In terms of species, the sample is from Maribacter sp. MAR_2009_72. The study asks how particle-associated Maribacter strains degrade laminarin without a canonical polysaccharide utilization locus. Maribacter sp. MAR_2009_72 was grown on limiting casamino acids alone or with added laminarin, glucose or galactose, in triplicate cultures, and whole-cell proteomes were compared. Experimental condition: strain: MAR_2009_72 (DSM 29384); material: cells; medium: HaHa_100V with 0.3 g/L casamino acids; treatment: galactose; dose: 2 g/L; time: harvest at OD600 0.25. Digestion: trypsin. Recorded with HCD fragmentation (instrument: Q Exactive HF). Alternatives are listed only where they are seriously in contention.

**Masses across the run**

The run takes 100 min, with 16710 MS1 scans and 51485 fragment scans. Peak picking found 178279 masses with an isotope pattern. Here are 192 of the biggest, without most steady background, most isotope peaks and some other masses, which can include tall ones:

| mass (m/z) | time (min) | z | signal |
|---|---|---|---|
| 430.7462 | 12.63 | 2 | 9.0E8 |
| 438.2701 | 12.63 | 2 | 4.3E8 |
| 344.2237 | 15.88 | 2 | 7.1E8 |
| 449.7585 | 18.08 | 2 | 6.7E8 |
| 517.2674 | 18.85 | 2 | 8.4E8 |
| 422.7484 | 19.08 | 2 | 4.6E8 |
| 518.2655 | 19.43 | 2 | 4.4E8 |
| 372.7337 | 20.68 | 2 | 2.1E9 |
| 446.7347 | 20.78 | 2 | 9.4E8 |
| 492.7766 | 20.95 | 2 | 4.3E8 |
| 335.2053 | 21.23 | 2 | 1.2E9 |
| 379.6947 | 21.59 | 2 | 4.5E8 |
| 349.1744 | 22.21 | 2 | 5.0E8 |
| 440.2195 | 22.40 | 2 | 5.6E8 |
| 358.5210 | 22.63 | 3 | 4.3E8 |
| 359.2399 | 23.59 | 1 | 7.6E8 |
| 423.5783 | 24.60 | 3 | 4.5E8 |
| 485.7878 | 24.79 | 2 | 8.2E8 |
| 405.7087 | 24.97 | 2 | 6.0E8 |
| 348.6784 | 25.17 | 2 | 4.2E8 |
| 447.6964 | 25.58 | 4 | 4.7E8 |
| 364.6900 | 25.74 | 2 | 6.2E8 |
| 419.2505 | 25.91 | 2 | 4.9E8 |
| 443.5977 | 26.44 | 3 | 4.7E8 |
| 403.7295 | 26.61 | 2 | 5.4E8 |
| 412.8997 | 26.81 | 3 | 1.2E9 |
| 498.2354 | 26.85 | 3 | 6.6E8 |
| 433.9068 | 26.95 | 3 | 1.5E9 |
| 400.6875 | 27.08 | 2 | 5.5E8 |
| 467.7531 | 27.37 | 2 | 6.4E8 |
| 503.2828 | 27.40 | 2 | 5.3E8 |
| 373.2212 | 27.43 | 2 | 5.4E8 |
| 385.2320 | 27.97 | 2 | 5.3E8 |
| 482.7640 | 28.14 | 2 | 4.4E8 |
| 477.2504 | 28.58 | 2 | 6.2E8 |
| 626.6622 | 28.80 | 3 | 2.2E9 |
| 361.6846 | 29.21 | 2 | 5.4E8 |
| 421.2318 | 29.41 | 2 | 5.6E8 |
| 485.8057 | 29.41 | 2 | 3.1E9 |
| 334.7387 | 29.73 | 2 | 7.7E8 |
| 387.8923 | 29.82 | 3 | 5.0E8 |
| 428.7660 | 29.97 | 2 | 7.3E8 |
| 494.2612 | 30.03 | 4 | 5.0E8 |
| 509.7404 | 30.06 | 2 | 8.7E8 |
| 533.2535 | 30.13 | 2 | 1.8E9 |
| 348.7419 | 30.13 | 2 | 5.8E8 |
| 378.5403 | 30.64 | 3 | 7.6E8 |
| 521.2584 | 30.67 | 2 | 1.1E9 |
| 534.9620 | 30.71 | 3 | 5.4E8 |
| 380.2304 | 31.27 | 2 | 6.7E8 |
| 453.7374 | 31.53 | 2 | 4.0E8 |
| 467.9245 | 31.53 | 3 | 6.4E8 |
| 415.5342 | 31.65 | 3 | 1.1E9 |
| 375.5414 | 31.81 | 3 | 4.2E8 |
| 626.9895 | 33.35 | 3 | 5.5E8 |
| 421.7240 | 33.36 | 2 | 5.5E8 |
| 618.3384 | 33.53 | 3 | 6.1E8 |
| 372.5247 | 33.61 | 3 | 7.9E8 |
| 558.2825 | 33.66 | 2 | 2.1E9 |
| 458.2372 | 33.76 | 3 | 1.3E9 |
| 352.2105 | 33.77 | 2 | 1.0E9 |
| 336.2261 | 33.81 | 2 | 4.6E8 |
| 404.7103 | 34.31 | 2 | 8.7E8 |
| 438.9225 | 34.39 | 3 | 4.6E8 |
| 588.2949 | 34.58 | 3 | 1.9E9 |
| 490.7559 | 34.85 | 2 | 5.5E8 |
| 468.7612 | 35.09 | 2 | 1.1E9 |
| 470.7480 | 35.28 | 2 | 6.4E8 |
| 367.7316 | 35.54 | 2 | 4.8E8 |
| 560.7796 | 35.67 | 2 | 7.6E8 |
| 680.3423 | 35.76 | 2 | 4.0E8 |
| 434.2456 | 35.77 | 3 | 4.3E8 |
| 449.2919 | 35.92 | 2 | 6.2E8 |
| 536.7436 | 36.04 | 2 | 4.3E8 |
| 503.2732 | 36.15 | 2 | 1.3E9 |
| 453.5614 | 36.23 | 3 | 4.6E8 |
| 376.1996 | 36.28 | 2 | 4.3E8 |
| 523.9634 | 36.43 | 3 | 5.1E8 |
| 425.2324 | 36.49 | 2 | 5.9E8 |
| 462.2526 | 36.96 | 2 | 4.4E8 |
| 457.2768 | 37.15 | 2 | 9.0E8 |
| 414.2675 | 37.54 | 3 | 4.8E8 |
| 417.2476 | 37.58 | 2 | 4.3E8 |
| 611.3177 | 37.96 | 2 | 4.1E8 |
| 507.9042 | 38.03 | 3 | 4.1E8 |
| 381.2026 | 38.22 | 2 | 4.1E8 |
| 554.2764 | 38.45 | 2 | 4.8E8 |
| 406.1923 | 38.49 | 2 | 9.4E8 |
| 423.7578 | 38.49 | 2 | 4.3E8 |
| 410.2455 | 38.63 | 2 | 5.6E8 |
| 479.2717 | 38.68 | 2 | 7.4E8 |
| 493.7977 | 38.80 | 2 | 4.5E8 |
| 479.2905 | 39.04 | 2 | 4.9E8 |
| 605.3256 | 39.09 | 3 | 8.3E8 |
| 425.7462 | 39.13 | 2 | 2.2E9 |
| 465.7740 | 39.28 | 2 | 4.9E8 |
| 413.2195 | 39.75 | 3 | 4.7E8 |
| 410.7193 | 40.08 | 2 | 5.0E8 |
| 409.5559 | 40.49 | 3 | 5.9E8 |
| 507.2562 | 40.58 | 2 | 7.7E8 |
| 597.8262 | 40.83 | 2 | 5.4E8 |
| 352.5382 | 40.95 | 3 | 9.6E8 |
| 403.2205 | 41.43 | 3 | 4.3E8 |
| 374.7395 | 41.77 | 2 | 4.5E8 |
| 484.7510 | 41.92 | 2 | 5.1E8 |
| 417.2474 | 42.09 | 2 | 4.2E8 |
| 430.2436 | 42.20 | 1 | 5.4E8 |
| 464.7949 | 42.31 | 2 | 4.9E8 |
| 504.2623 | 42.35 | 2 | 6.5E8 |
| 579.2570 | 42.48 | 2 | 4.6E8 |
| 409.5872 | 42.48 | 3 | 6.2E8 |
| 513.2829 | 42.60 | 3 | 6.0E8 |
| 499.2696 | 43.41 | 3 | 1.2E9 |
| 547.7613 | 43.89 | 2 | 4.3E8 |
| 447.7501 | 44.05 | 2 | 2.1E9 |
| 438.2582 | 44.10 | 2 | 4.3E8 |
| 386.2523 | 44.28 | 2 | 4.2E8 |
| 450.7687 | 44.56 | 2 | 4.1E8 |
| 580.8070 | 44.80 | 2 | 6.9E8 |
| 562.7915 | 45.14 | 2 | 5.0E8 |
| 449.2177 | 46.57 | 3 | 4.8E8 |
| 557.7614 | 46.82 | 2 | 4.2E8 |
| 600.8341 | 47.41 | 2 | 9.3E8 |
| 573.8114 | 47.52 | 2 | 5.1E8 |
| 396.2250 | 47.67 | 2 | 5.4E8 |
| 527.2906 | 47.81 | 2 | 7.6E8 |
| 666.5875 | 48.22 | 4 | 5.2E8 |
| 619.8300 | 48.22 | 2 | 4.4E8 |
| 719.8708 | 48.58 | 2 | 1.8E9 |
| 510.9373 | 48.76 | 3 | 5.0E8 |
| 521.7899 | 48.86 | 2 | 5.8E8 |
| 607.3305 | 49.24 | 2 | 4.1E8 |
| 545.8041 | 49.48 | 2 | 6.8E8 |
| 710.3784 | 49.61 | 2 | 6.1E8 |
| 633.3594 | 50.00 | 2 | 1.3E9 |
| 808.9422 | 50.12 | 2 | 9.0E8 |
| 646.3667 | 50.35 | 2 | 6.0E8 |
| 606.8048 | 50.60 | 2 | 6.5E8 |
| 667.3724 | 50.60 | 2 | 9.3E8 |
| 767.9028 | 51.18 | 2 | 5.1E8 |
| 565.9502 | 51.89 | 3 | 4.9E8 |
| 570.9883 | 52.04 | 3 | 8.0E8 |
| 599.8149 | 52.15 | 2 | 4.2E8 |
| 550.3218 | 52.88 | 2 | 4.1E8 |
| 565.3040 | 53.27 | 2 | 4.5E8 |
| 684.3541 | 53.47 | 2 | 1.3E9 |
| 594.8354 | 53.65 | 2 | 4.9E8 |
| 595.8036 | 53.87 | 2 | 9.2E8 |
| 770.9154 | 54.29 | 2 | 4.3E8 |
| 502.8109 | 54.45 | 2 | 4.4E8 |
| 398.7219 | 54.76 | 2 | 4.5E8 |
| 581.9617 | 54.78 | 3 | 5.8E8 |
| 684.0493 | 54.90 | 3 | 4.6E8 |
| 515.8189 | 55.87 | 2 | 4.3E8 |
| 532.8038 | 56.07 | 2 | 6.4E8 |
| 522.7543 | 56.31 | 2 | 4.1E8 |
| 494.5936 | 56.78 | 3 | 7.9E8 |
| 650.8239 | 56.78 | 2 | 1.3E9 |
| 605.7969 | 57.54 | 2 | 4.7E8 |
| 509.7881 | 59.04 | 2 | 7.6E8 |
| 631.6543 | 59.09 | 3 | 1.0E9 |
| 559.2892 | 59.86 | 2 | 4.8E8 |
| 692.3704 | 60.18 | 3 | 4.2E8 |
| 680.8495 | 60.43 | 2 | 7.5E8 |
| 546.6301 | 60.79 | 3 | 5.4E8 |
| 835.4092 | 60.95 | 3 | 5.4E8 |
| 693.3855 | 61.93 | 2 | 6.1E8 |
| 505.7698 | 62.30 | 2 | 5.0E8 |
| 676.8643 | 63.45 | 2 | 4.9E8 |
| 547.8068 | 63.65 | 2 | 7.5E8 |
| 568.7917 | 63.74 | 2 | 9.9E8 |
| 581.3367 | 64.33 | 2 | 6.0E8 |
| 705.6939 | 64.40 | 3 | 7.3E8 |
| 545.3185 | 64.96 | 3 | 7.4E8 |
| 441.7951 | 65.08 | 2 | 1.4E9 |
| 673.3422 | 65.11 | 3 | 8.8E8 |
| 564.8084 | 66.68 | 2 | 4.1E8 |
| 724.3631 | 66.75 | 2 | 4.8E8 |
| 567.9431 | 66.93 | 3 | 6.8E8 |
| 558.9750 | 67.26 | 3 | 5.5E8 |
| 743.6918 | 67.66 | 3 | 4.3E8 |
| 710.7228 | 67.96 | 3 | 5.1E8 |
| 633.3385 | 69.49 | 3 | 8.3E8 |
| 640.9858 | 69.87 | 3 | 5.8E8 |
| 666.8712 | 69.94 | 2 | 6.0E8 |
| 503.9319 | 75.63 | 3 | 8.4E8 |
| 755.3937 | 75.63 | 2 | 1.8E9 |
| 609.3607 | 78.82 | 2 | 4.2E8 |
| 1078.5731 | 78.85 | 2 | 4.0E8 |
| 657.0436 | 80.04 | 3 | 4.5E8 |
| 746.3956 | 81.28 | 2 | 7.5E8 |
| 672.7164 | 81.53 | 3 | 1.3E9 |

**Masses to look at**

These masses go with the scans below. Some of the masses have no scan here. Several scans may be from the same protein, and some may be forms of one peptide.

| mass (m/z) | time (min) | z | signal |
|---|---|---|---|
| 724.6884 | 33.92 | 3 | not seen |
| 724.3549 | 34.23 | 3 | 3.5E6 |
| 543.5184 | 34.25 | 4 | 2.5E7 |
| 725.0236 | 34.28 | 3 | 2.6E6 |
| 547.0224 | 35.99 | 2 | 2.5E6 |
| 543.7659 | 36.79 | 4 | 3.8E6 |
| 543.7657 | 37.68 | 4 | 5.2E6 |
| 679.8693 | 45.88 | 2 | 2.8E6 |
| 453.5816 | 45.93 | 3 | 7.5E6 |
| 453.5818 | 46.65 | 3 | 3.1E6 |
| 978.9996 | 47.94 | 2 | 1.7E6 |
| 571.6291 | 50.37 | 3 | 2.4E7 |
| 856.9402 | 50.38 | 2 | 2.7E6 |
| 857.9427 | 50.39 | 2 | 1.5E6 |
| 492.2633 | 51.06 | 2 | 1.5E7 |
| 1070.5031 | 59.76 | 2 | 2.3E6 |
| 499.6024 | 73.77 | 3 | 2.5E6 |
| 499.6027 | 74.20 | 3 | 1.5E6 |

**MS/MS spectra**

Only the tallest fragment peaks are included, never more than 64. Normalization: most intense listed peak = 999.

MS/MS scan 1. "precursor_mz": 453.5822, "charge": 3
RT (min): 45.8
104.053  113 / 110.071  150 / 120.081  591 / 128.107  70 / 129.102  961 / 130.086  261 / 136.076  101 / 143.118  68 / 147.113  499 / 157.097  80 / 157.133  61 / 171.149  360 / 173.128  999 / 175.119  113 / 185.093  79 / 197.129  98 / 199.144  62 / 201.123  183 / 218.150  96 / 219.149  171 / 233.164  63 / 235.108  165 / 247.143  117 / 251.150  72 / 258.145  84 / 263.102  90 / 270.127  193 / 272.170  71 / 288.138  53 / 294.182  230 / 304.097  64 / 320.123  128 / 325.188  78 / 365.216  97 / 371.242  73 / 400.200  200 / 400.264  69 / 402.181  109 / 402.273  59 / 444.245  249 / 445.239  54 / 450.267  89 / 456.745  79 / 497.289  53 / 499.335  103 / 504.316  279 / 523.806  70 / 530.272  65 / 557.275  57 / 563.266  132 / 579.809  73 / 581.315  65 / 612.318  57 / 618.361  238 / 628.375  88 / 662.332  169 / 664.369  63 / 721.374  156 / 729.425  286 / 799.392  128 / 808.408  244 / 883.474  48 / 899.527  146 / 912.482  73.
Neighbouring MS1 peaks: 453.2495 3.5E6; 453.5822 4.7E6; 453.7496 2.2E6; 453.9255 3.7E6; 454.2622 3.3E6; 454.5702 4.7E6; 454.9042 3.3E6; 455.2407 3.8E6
Interpreted peaks: 147.113 y1 +K, 563.266 y5, 662.332 y6 +V, 799.392 y7 +H, 400.200 y7 2+, 912.482 y8 +L, 456.745 y8 2+, 530.272 y9 2+ +F, 579.809 y10 2+ +V, 201.123 b2 +SI, 129.102 y1-H2O, 130.086 y1-NH3, 258.145 y2-H2O, 173.128 a2, 497.289 internal VFLH, 110.071 H immonium, 120.081 F immonium
Interpretation: SIVFLHVTGEEK (prob. 0.85) or SLVFLHVTGEEK (prob. 0.15)
The sequence fits with Ile and with Leu.

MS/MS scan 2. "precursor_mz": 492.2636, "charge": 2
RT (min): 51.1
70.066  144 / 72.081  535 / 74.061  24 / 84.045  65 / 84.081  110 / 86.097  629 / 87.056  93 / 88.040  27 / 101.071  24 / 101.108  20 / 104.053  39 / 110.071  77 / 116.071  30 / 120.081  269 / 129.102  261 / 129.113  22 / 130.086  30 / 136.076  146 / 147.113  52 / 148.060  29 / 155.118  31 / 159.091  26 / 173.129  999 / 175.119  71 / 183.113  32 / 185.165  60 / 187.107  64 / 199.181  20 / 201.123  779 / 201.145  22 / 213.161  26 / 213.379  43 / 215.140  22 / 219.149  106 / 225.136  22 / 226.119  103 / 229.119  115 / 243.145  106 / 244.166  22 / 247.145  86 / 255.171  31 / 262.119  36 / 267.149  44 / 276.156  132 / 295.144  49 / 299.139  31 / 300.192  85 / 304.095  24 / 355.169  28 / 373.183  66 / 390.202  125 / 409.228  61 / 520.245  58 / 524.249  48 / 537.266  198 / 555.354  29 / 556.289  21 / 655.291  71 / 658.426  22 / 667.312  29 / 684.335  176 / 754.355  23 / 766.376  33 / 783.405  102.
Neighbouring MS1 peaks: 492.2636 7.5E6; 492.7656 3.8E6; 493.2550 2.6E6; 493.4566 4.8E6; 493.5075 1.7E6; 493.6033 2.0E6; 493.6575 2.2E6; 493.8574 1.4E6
Interpreted peaks: 148.060 y1 +E, 276.156 y2 +K, 390.202 y3 +N, 537.266 y4 +F, 684.335 y5 +F, 783.405 y6 +V, 201.123 b2 +SL, 300.192 b3 +V, 520.245 y4-NH3, 667.312 y5-NH3, 766.376 y6-NH3, 183.113 b2-H2O, 173.129 a2, 185.165 internal LV-CO, 213.161 internal LV, 219.149 internal VF-CO, 243.145 internal NK, 247.145 internal VF, 262.119 internal FN, 267.149 internal FF-CO, 295.144 internal FF, 72.081 V immonium, 84.045 E-H2O immonium, 84.081 K-NH3 immonium, 86.097 L/I immonium, 87.056 N immonium, 101.108 K immonium, 120.081 F immonium
Interpretation: SLVFFNKE (prob. 0.99)

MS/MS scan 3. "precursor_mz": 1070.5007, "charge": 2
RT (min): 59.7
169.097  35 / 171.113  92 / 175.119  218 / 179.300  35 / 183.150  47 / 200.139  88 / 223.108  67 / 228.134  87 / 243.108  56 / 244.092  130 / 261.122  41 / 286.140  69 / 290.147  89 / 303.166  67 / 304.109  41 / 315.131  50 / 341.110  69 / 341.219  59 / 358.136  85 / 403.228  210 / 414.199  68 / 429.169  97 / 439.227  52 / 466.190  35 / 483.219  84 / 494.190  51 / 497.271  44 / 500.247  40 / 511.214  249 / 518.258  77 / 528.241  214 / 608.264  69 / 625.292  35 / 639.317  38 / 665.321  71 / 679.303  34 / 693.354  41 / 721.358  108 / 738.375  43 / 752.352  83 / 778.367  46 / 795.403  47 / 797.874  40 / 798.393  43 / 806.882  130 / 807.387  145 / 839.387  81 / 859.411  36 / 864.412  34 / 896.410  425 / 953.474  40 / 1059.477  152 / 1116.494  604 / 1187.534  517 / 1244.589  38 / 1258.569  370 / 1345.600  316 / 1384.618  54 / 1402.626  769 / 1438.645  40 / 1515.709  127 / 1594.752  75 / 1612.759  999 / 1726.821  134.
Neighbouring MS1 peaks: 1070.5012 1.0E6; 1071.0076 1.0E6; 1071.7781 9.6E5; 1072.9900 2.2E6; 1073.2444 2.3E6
Interpreted peaks: 175.119 y1 +R, 290.147 y2 +D, 403.228 y3 +I, 518.258 y4 +D, 665.321 y5 +F, 752.352 y6 +S, 839.387 y7 +S, 896.410 y8 +G, 1059.477 y9 +Y, 1116.494 y10 +G, 1187.534 y11 +A, 1258.569 y12 +A, 1345.600 y13 +S, 1402.626 y14 +G, 1515.709 y15 +L, 1612.759 y16 +P, 806.882 y16 2+, 1726.821 y17 +N, 171.113 b2 +VA, 286.140 b3 +D, 414.199 b4 +Q, 528.241 b5 +N, 625.292 b6 +P, 738.375 b7 +L, 795.403 b8 +G, 953.474 b10 +SA, 1244.589 b13 +AGY, 500.247 y4-H2O, 1384.618 y14-H2O, 1594.752 y16-H2O, 797.874 y16-H2O 2+, 511.214 b5-NH3, 608.264 b6-NH3, 721.358 b7-NH3, 778.367 b8-NH3, 864.412 b9-H2O, 243.108 internal QN, 244.092 internal DQ, 315.131 internal ADQ, 358.136 internal DQN, 497.271 internal PLGSAA, 807.387 y16 2+ 13C
Interpretation: VADQNPLGSAAGYGSSFDIDR (prob. 0.99)

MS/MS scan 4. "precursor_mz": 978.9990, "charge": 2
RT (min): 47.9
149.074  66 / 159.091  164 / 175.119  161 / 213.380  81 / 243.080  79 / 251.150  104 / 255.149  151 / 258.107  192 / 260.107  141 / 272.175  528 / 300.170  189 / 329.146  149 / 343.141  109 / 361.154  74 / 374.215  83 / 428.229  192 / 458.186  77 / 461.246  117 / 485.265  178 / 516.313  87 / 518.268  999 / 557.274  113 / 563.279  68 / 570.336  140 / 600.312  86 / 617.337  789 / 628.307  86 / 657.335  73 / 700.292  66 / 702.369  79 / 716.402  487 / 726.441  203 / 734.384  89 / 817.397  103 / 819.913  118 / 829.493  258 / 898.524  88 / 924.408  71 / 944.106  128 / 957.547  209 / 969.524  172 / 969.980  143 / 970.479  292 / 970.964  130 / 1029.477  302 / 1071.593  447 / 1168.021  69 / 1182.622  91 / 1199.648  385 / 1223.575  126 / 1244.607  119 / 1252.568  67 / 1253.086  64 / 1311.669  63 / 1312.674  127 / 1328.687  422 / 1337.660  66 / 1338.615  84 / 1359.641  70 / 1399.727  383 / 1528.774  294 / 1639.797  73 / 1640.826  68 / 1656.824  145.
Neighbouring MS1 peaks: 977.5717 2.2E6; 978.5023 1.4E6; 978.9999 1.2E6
Interpreted peaks: 175.119 y1 +R, 374.215 y3 +QA, 461.246 y4 +S, 518.268 y5 +G, 617.337 y6 +V, 716.402 y7 +V, 829.493 y8 +L, 957.547 y9 +Q, 1071.593 y10 +N, 1199.648 y11 +Q, 1328.687 y12 +E, 1399.727 y13 +A, 1528.774 y14 +E, 1656.824 y15 +Q, 300.170 b2 +WI, 428.229 b3 +Q, 557.274 b4 +E, 628.307 b5 +A, 600.312 y6-NH3, 1182.622 y11-NH3, 1311.669 y12-NH3, 1639.797 y15-NH3, 819.913 y15-H2O 2+, 1223.575 b10-NH3, 272.175 a2, 969.980 prec-NH3 2+, 258.107 internal QE, 329.146 internal QEA, 458.186 internal QEAE, 159.091 W immonium, 970.479 prec-NH3 2+ 13C, 1312.674 y12-NH3 13C
Interpretation: WIQEAEQNQLVVGSQAR via the M+1 peak (prob. 0.99)

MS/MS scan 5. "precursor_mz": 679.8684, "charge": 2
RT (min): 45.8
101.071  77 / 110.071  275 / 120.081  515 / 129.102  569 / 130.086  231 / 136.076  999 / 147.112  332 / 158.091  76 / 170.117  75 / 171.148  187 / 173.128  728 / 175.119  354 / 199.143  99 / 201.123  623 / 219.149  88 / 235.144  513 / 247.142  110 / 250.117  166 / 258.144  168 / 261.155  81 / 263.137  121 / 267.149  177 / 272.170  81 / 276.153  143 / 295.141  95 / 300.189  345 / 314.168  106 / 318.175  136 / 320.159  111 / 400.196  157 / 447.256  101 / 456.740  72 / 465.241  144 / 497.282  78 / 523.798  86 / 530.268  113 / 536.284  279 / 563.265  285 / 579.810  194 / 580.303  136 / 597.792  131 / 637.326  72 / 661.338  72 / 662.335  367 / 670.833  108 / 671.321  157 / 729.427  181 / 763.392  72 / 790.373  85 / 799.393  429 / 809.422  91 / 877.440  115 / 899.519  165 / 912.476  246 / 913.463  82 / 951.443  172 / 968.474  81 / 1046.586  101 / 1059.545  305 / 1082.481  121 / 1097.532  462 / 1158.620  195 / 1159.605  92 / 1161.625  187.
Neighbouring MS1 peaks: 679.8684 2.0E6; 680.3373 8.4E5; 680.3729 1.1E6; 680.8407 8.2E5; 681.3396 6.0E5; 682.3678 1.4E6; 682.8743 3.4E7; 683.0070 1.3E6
Same neutral mass as scan 1, at another charge and at about the same time. Shared peaks include scan 1's y1, y5, y6, y7, y7 2+, y8, y8 2+ and y10 2+.
Interpreted peaks: 147.112 y1 +K, 276.153 y2 +E, 563.265 y5 +TGE, 662.335 y6 +V, 799.393 y7 +H, 400.196 y7 2+, 912.476 y8 +L, 456.740 y8 2+, 1059.545 y9 +F, 1158.620 y10 +V, 579.810 y10 2+, 201.123 b2 +SI, 300.189 b3 +V, 447.256 b4 +F, 129.102 y1-H2O, 130.086 y1-NH3, 258.144 y2-H2O, 173.128 a2, 219.149 internal VF-CO, 247.142 internal VF, 110.071 H immonium, 120.081 F immonium
Interpretation: SIVFLHVTGEEK (prob. 0.85) or SLVFLHVTGEEK (prob. 0.15)
The sequence fits with Ile and with Leu.
Likely co-fragmented peptide: VYGYNNIAFGNK, 2+, precursor 680.34. Ions: 261.155 y2, 263.137 b2, 318.175 y3, 320.159 b3, 465.241 y4, 536.284 y5, 1097.532 y10

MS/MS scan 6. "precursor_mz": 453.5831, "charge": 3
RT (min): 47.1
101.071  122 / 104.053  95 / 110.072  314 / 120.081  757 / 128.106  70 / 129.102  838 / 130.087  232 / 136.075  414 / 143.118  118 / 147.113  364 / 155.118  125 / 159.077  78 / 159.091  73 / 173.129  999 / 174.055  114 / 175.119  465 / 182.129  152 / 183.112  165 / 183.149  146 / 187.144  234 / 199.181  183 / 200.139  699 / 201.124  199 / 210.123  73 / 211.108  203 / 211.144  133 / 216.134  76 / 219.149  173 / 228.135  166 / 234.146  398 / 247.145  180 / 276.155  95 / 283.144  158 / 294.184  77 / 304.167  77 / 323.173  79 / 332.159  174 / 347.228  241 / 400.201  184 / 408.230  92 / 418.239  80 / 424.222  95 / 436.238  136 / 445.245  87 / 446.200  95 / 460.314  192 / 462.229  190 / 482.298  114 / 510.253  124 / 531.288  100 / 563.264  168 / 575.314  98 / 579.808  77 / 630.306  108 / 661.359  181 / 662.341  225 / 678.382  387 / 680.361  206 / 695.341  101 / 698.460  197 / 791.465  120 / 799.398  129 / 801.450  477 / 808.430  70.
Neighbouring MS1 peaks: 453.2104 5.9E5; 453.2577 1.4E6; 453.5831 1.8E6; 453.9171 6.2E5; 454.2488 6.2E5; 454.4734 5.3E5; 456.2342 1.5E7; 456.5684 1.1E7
The same precursor as scan 1. The peaks in common include that scan's b2, y1, y5, y6, y7, y7 2+ and y10 2+.
Interpreted peaks: 147.113 y1 +K, 276.155 y2 +E, 563.264 y5 +TGE, 662.341 y6 +V, 799.398 y7 +H, 400.201 y7 2+, 579.808 y10 2+ +VFL, 201.124 b2 +SI, 129.102 y1-H2O, 130.087 y1-NH3, 183.112 b2-H2O, 173.129 a2, 110.072 H immonium, 120.081 F immonium
Interpretation: SIVFLHVTGEEK (prob. 0.85) or SLVFLHVTGEEK (prob. 0.15)
The sequence fits with Ile and with Leu.

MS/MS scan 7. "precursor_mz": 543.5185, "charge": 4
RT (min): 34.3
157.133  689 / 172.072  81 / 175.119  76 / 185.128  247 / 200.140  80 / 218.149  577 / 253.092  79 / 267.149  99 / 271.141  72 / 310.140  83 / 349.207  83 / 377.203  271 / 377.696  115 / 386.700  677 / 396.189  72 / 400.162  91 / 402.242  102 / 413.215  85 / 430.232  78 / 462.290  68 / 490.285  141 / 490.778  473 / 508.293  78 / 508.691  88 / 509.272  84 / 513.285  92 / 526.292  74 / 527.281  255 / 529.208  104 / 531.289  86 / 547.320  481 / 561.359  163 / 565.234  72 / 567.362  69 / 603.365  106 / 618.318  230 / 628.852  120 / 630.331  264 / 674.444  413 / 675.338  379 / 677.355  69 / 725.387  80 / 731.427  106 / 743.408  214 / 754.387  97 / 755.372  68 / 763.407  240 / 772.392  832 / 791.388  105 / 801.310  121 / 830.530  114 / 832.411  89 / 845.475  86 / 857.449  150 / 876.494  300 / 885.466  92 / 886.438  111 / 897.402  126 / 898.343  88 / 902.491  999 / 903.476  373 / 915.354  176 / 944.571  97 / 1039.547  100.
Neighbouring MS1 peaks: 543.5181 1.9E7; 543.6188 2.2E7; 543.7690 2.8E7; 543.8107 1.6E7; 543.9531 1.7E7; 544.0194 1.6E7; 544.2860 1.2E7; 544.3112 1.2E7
Interpreted peaks: 218.149 y2 +AK, 430.232 y4 +PD, 527.281 y5 +P, 725.387 y7 +PT, 490.778 y9 2+ +VR, 547.320 y10 2+ +I, 628.852 y11 2+ +Y, 886.438 y16 2+, 675.338 y18 3+ +DH, 400.162 b3 +FDH, 529.208 b4 +E, 801.310 b7 +TGN, 915.354 b8 +N, 200.140 y2-H2O, 509.272 y5-H2O, 677.355 y12-NH3 2+, 898.343 b8-NH3, 310.140 internal PPD
Interpretation: FDHETGNNYIVRPTPPDAK (prob. 0.99)
Likely co-fragmented peptide: MKAELGINPGSEQVR, 3+, precursor 543.62. Ions: 175.119 y1, 402.242 y3, 531.289 y4, 618.318 y5, 743.408 b7, 772.392 y7, 857.449 b8

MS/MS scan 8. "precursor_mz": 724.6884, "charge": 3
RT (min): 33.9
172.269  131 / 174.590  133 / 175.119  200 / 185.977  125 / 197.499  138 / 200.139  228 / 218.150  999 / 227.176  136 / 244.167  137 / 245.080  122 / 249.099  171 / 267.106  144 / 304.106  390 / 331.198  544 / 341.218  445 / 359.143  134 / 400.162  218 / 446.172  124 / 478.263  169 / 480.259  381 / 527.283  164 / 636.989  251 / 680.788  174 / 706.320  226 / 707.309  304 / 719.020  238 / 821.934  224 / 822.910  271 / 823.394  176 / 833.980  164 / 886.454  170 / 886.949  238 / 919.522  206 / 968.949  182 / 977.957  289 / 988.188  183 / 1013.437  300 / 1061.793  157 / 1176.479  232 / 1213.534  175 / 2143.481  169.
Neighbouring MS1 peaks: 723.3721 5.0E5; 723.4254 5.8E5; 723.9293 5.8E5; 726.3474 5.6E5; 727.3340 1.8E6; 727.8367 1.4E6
Interpreted peaks: none
Interpretation: no reliable match

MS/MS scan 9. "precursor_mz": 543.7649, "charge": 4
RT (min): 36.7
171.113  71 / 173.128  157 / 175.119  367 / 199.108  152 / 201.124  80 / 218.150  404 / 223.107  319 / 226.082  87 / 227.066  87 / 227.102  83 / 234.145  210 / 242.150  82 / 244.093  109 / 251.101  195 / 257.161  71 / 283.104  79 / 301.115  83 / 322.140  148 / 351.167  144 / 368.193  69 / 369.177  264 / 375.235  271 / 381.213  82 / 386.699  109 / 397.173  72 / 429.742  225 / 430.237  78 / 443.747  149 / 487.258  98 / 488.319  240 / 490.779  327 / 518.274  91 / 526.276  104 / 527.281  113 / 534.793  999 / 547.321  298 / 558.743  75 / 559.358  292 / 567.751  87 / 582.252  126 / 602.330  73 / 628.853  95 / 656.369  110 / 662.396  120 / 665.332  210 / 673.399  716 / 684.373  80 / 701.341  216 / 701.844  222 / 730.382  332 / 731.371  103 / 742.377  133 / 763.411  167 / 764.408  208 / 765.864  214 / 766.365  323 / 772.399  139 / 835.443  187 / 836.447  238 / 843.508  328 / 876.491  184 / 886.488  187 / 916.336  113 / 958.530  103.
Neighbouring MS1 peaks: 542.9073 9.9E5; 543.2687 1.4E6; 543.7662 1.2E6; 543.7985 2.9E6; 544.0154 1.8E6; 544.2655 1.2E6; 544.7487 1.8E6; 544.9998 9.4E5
Interpreted peaks: 218.150 y2 +AK, 527.281 y5 +PPD, 490.779 y9 2+, 547.321 y10 2+ +I, 628.853 y11 2+ +Y, 916.336 b8, 201.124 y2-NH3
Interpretation: FDHETGNN(deam)YIVRPTPPDAK (prob. 0.45) or FDHETGN(deam)NYIVRPTPPDAK (prob. 0.35)
Localization is not certain.

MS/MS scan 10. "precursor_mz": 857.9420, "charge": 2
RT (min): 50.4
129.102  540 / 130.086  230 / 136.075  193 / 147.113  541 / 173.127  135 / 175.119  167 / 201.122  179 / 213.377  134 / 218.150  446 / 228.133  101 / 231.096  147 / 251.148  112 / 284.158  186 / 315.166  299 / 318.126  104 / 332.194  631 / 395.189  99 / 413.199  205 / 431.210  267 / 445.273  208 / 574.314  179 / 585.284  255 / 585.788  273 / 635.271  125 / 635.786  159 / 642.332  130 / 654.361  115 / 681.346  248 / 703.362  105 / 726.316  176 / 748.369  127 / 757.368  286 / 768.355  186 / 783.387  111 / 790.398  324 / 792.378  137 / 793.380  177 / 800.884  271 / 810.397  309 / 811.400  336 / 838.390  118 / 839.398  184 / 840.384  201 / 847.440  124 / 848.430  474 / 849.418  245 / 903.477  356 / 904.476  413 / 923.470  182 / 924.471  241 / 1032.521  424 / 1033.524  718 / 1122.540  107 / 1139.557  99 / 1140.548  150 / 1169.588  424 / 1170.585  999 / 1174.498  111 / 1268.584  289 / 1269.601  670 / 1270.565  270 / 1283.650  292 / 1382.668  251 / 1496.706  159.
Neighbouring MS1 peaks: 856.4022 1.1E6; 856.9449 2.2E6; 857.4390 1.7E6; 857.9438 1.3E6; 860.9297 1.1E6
Interpreted peaks: 147.113 y1 +K, 218.150 y2 +A, 332.194 y3 +N, 445.273 y4 +I, 574.314 y5 +E, 703.362 y6 +E, 790.398 y7 +S, 903.477 y8 +L, 1032.521 y9 +E, 1169.588 y10 +H, 585.284 y10 2+, 201.122 b2 +LS, 431.210 b4 +TE, 681.346 b6 +LH, 810.397 b7 +E, 923.470 b8 +L, 1139.557 b10 +SE, 1268.584 b11 +E, 748.369 b13 2+ +IN, 129.102 y1-H2O, 130.086 y1-NH3, 315.166 y3-NH3, 284.158 b3-H2O, 413.199 b4-H2O, 792.378 b7-H2O, 173.127 a2, 848.430 prec-NH3 2+, 228.133 internal IN, 231.096 internal TE, 251.148 internal LH, 585.788 y10 2+ 13C, 793.380 b7-H2O 13C, 811.400 b7 13C, 904.476 y8 13C, 924.471 b8 13C, 1033.524 y9 13C, 1170.585 y10 13C
Interpretation: LSTELHELSEEINAK via the M+2 peak (prob. 0.99)

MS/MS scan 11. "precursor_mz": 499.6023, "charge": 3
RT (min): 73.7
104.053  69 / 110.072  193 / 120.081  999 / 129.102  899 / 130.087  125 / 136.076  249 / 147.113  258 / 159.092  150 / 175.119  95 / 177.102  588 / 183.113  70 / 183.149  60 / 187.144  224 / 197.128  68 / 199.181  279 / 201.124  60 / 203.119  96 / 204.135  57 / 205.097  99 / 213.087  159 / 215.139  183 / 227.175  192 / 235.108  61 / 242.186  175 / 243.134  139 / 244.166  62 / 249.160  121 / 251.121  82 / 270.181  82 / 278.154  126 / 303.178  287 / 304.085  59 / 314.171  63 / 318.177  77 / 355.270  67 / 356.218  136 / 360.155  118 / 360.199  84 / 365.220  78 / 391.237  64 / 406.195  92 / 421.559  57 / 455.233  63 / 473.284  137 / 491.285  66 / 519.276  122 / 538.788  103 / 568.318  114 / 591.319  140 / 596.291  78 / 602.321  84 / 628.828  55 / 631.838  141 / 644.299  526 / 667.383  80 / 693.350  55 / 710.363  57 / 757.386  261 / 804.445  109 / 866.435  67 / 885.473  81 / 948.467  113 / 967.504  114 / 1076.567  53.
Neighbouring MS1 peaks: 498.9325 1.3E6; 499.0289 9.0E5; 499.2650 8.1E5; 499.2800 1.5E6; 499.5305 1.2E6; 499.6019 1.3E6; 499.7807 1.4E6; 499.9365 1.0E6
Interpreted peaks: 175.119 y1 +R, 360.199 y3 +AN, 473.284 y4 +I, 602.321 y5 +E, 227.175 b2 +LI, 199.181 a2, 314.171 internal EIA, 120.081 F immonium, 136.076 Y immonium, 159.092 W immonium
Interpretation: LIFYTAWEIANR (prob. 0.65) or LIFYTAWELANR (prob. 0.10)
The sequence fits with Ile and with Leu.
Likely co-fragmented peptide: LLEYIVPDFVHVLHNGK, 4+, precursor 499.03. Ions: 147.113 y1, 204.135 y2, 318.177 y3, 356.218 b3, 455.233 y4, 568.318 y5, 804.445 y7

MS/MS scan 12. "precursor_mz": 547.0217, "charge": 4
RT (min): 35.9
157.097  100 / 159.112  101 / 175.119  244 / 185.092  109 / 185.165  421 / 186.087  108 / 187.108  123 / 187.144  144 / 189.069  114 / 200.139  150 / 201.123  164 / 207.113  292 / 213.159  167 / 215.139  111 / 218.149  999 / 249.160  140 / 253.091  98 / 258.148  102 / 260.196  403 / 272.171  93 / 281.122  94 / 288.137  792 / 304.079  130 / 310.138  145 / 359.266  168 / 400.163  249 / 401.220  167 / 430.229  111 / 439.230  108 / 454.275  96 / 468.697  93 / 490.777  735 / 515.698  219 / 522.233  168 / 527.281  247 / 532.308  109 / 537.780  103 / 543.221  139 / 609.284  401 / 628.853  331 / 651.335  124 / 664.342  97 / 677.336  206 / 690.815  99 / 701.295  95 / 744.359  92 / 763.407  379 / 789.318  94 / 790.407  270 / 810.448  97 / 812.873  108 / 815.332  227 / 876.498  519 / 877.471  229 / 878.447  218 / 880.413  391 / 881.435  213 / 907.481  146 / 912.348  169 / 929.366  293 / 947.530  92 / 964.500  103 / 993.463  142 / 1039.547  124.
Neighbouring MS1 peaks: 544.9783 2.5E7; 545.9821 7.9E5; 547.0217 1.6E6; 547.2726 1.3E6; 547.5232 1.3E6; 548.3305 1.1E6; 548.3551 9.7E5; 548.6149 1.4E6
Relative to scan 7, this peptide measures about 14.01 Da heavier. Shared peaks include that scan's b3, y2, y4, y5, y9 2+ and y11 2+. Moved by the same mass: that scan's b4 to 543.221, b7 to 815.332, b8 to 929.366.
Interpreted peaks: 218.149 y2 +AK, 430.229 y4 +PD, 527.281 y5 +P, 490.777 y9 2+, 628.853 y11 2+ +YI, 400.163 b3 +FDH, 543.221 b4 +E(me), 701.295 b6 +TG, 815.332 b7 +N, 929.366 b8 +N, 200.139 y2-H2O, 201.123 y2-NH3, 912.348 b8-NH3, 310.138 internal PPD, 454.275 internal VRPT
Interpretation: FDHE(me)TGNNYIVRPTPPDAK (prob. 0.85)

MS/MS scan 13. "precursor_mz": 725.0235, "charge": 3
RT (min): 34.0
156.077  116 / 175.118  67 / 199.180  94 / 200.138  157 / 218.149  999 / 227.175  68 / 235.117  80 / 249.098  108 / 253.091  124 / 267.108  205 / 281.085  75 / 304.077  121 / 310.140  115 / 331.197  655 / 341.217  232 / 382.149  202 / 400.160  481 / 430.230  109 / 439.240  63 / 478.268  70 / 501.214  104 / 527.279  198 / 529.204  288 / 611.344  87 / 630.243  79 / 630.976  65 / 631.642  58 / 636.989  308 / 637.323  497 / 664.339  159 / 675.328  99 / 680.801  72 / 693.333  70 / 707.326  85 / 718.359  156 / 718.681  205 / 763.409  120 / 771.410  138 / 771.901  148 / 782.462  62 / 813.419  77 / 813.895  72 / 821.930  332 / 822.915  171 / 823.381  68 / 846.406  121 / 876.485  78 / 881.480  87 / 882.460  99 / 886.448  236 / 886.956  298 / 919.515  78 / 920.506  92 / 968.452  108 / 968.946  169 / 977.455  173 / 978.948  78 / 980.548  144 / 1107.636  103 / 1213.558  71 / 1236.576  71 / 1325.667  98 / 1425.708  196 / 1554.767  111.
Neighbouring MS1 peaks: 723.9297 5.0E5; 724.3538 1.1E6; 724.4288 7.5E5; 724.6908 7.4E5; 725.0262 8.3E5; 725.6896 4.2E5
Interpreted peaks: 218.149 y2 +AK, 430.230 y4 +PD, 527.279 y5 +P, 881.480 y8 +RPT, 980.548 y9 +V, 771.410 y14 2+, 821.930 y15 2+ +T, 886.448 y16 2+ +E, 636.989 y17 3+ +H, 675.328 y18 3+ +D, 400.160 b3 +FDH, 529.204 b4 +E, 630.243 b5 +T, 977.455 b17 2+, 200.138 y2-H2O, 813.419 y15-NH3 2+, 382.149 b3-H2O, 968.452 b17-H2O 2+, 968.946 b17-NH3 2+, 718.681 prec-NH3 3+, 249.098 internal HE-H2O, 253.091 internal DH, 267.108 internal HE, 310.140 internal PPD, 637.323 y17 3+ 13C, 886.956 y16 2+ 13C
Interpretation: FDHETGNNYIVRPTPPDAK via the M+2 peak (prob. 0.90)

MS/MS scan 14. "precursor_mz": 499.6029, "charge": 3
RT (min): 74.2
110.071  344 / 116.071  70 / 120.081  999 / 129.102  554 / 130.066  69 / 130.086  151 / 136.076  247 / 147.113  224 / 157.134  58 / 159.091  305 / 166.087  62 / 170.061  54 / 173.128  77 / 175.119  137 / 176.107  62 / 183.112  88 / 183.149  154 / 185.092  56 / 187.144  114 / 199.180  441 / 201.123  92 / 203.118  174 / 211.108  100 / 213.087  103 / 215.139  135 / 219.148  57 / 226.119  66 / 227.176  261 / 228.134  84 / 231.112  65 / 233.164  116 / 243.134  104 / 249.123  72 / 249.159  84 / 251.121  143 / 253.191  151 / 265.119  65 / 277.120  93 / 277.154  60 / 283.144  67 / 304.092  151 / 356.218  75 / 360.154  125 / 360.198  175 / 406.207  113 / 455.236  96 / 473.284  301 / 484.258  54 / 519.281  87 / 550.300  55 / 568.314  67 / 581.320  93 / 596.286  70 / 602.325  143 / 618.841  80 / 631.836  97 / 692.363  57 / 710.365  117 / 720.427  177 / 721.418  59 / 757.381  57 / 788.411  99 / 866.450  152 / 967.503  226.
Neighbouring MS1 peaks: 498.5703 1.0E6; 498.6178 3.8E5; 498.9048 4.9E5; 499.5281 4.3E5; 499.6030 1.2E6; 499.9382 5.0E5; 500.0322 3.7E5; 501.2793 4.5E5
Interpreted peaks: 175.119 y1 +R, 360.198 y3 +AN, 473.284 y4 +I, 602.325 y5 +E, 788.411 y6 +W, 692.363 y11 2+, 227.176 b2 +LI, 199.180 a2, 120.081 F immonium, 136.076 Y immonium, 159.091 W immonium
Interpretation: LIFYTAWEIANR (prob. 0.80) or LIFYTAWELANR (prob. 0.15)
The sequence fits with Ile and with Leu.

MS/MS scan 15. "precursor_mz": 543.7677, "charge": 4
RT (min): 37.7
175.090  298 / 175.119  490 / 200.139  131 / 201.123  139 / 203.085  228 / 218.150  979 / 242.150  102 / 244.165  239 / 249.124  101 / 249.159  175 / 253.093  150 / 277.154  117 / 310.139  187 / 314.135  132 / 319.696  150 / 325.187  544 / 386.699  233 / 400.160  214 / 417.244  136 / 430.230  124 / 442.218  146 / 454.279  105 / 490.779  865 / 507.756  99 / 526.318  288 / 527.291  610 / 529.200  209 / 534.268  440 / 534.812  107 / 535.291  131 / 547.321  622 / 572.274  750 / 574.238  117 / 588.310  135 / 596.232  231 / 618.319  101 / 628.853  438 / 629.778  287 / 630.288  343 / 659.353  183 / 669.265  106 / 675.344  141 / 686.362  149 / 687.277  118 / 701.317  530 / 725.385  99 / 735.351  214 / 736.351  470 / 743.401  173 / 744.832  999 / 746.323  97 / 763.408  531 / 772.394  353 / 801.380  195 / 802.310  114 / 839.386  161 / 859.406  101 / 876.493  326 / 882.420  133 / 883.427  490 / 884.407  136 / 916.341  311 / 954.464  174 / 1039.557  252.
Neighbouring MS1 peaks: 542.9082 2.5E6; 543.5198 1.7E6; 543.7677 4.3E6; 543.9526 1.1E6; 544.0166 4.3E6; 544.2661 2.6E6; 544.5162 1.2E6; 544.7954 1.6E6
Relative to scan 7, this peptide measures about 1.00 Da heavier. Recurring here: that scan's b4, y2, y4, y5, y7, y9 2+, y10 2+ and y11 2+. Shifted by that mass: that scan's b8 to 916.341.
Interpreted peaks: 218.150 y2 +AK, 430.230 y4 +PD, 527.291 y5 +P, 725.385 y7 +PT, 490.779 y9 2+ +VR, 547.321 y10 2+ +I, 628.853 y11 2+ +Y, 686.362 y12 2+ +N(deam), 400.160 b3 +FDH, 529.200 b4 +E, 687.277 b6 +TG, 916.341 b8 +NN(deam), 200.139 y2-H2O, 201.123 y2-NH3, 669.265 b6-H2O, 310.139 internal PPD, 454.279 internal VRPT
Interpretation: FDHETGNN(deam)YIVRPTPPDAK (prob. 0.85) or FDHETGN(deam)NYIVRPTPPDAK (prob. 0.10)
Localization is not certain.

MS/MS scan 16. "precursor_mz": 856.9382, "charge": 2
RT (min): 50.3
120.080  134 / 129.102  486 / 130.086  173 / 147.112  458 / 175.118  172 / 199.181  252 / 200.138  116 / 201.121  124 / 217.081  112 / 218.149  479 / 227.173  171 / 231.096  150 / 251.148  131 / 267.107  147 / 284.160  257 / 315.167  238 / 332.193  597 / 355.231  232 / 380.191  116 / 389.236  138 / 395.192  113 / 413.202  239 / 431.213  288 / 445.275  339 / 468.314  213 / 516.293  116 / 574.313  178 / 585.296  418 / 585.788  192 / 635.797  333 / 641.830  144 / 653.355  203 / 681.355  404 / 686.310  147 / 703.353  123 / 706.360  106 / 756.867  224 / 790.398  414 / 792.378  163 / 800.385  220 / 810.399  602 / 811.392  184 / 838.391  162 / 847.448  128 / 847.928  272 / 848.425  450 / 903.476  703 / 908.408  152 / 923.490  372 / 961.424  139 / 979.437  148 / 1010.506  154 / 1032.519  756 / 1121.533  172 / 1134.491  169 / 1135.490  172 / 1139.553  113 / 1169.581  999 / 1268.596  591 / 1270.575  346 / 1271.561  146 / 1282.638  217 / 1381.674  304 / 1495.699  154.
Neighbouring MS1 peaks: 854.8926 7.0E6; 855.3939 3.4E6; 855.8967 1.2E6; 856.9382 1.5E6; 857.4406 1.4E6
Interpreted peaks: 147.112 y1 +K, 218.149 y2 +A, 332.193 y3 +N, 445.275 y4 +I, 574.313 y5 +E, 703.353 y6 +E, 790.398 y7 +S, 903.476 y8 +L, 1032.519 y9 +E, 1169.581 y10 +H, 585.296 y10 2+, 641.830 y11 2+ +L, 706.360 y12 2+ +E, 756.867 y13 2+ +T, 800.385 y14 2+ +S, 201.121 b2 +LS, 431.213 b4 +TE, 681.355 b6 +LH, 810.399 b7 +E, 923.490 b8 +L, 1010.506 b9 +S, 1139.553 b10 +E, 1268.596 b11 +E, 1381.674 b12 +I, 1495.699 b13 +N, 129.102 y1-H2O, 130.086 y1-NH3, 200.138 y2-H2O, 315.167 y3-NH3, 284.160 b3-H2O, 413.202 b4-H2O, 792.378 b7-H2O, 1121.533 b10-H2O, 847.928 prec-H2O 2+, 848.425 prec-NH3 2+, 217.081 internal SE, 231.096 internal TE, 251.148 internal LH, 267.107 internal HE, 380.191 internal ELH
Interpretation: LSTELHELSEEINAK (prob. 0.99)

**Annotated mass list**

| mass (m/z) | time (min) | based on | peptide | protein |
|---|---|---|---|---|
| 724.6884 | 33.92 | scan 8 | unknown | - |
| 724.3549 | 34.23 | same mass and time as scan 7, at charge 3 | FDHETGNNYIVRPTPPDAK | - |
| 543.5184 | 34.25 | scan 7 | FDHETGNNYIVRPTPPDAK | - |
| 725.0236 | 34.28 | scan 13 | FDHETGNNYIVRPTPPDAK via the M+2 peak | - |
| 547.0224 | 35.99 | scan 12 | FDHE(me)TGNNYIVRPTPPDAK | - |
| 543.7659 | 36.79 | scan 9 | FDHETGNN(deam)YIVRPTPPDAK (site uncertain) | - |
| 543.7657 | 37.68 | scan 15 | FDHETGNN(deam)YIVRPTPPDAK (site uncertain) | - |
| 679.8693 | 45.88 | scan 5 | SIVFLHVTGEEK | M28 family peptidase (A0ABU7ISS1) |
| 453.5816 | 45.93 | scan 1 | SIVFLHVTGEEK | M28 family peptidase (A0ABU7ISS1) |
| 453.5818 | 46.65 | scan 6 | SIVFLHVTGEEK | M28 family peptidase (A0ABU7ISS1) |
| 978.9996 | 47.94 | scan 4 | WIQEAEQNQLVVGSQAR via the M+1 peak | - |
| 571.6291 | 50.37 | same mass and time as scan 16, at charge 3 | LSTELHELSEEINAK | M28 family peptidase (A0ABU7ISS1) |
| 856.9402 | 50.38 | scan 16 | LSTELHELSEEINAK | M28 family peptidase (A0ABU7ISS1) |
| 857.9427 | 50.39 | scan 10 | LSTELHELSEEINAK via the M+2 peak | M28 family peptidase (A0ABU7ISS1) |
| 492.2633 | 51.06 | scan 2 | SLVFFNKE | - |
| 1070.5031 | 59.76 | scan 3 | VADQNPLGSAAGYGSSFDIDR | - |
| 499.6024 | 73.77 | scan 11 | LIFYTAWEIANR (uncertain) | M28 family peptidase (A0ABU7ISS1), if the peptide is right |
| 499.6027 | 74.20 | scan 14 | LIFYTAWEIANR (I or L uncertain) | M28 family peptidase (A0ABU7ISS1) |

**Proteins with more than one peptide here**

- Scans 1, 5, 6, 10, 14 and 16: 3 peptides of M28 family peptidase (V1I91_08085, A0ABU7ISS1, Maribacter cobaltidurans). These scans cover residues 354-365, 416-430 and 497-508 of its 519 residues. Scan 11 may belong here too.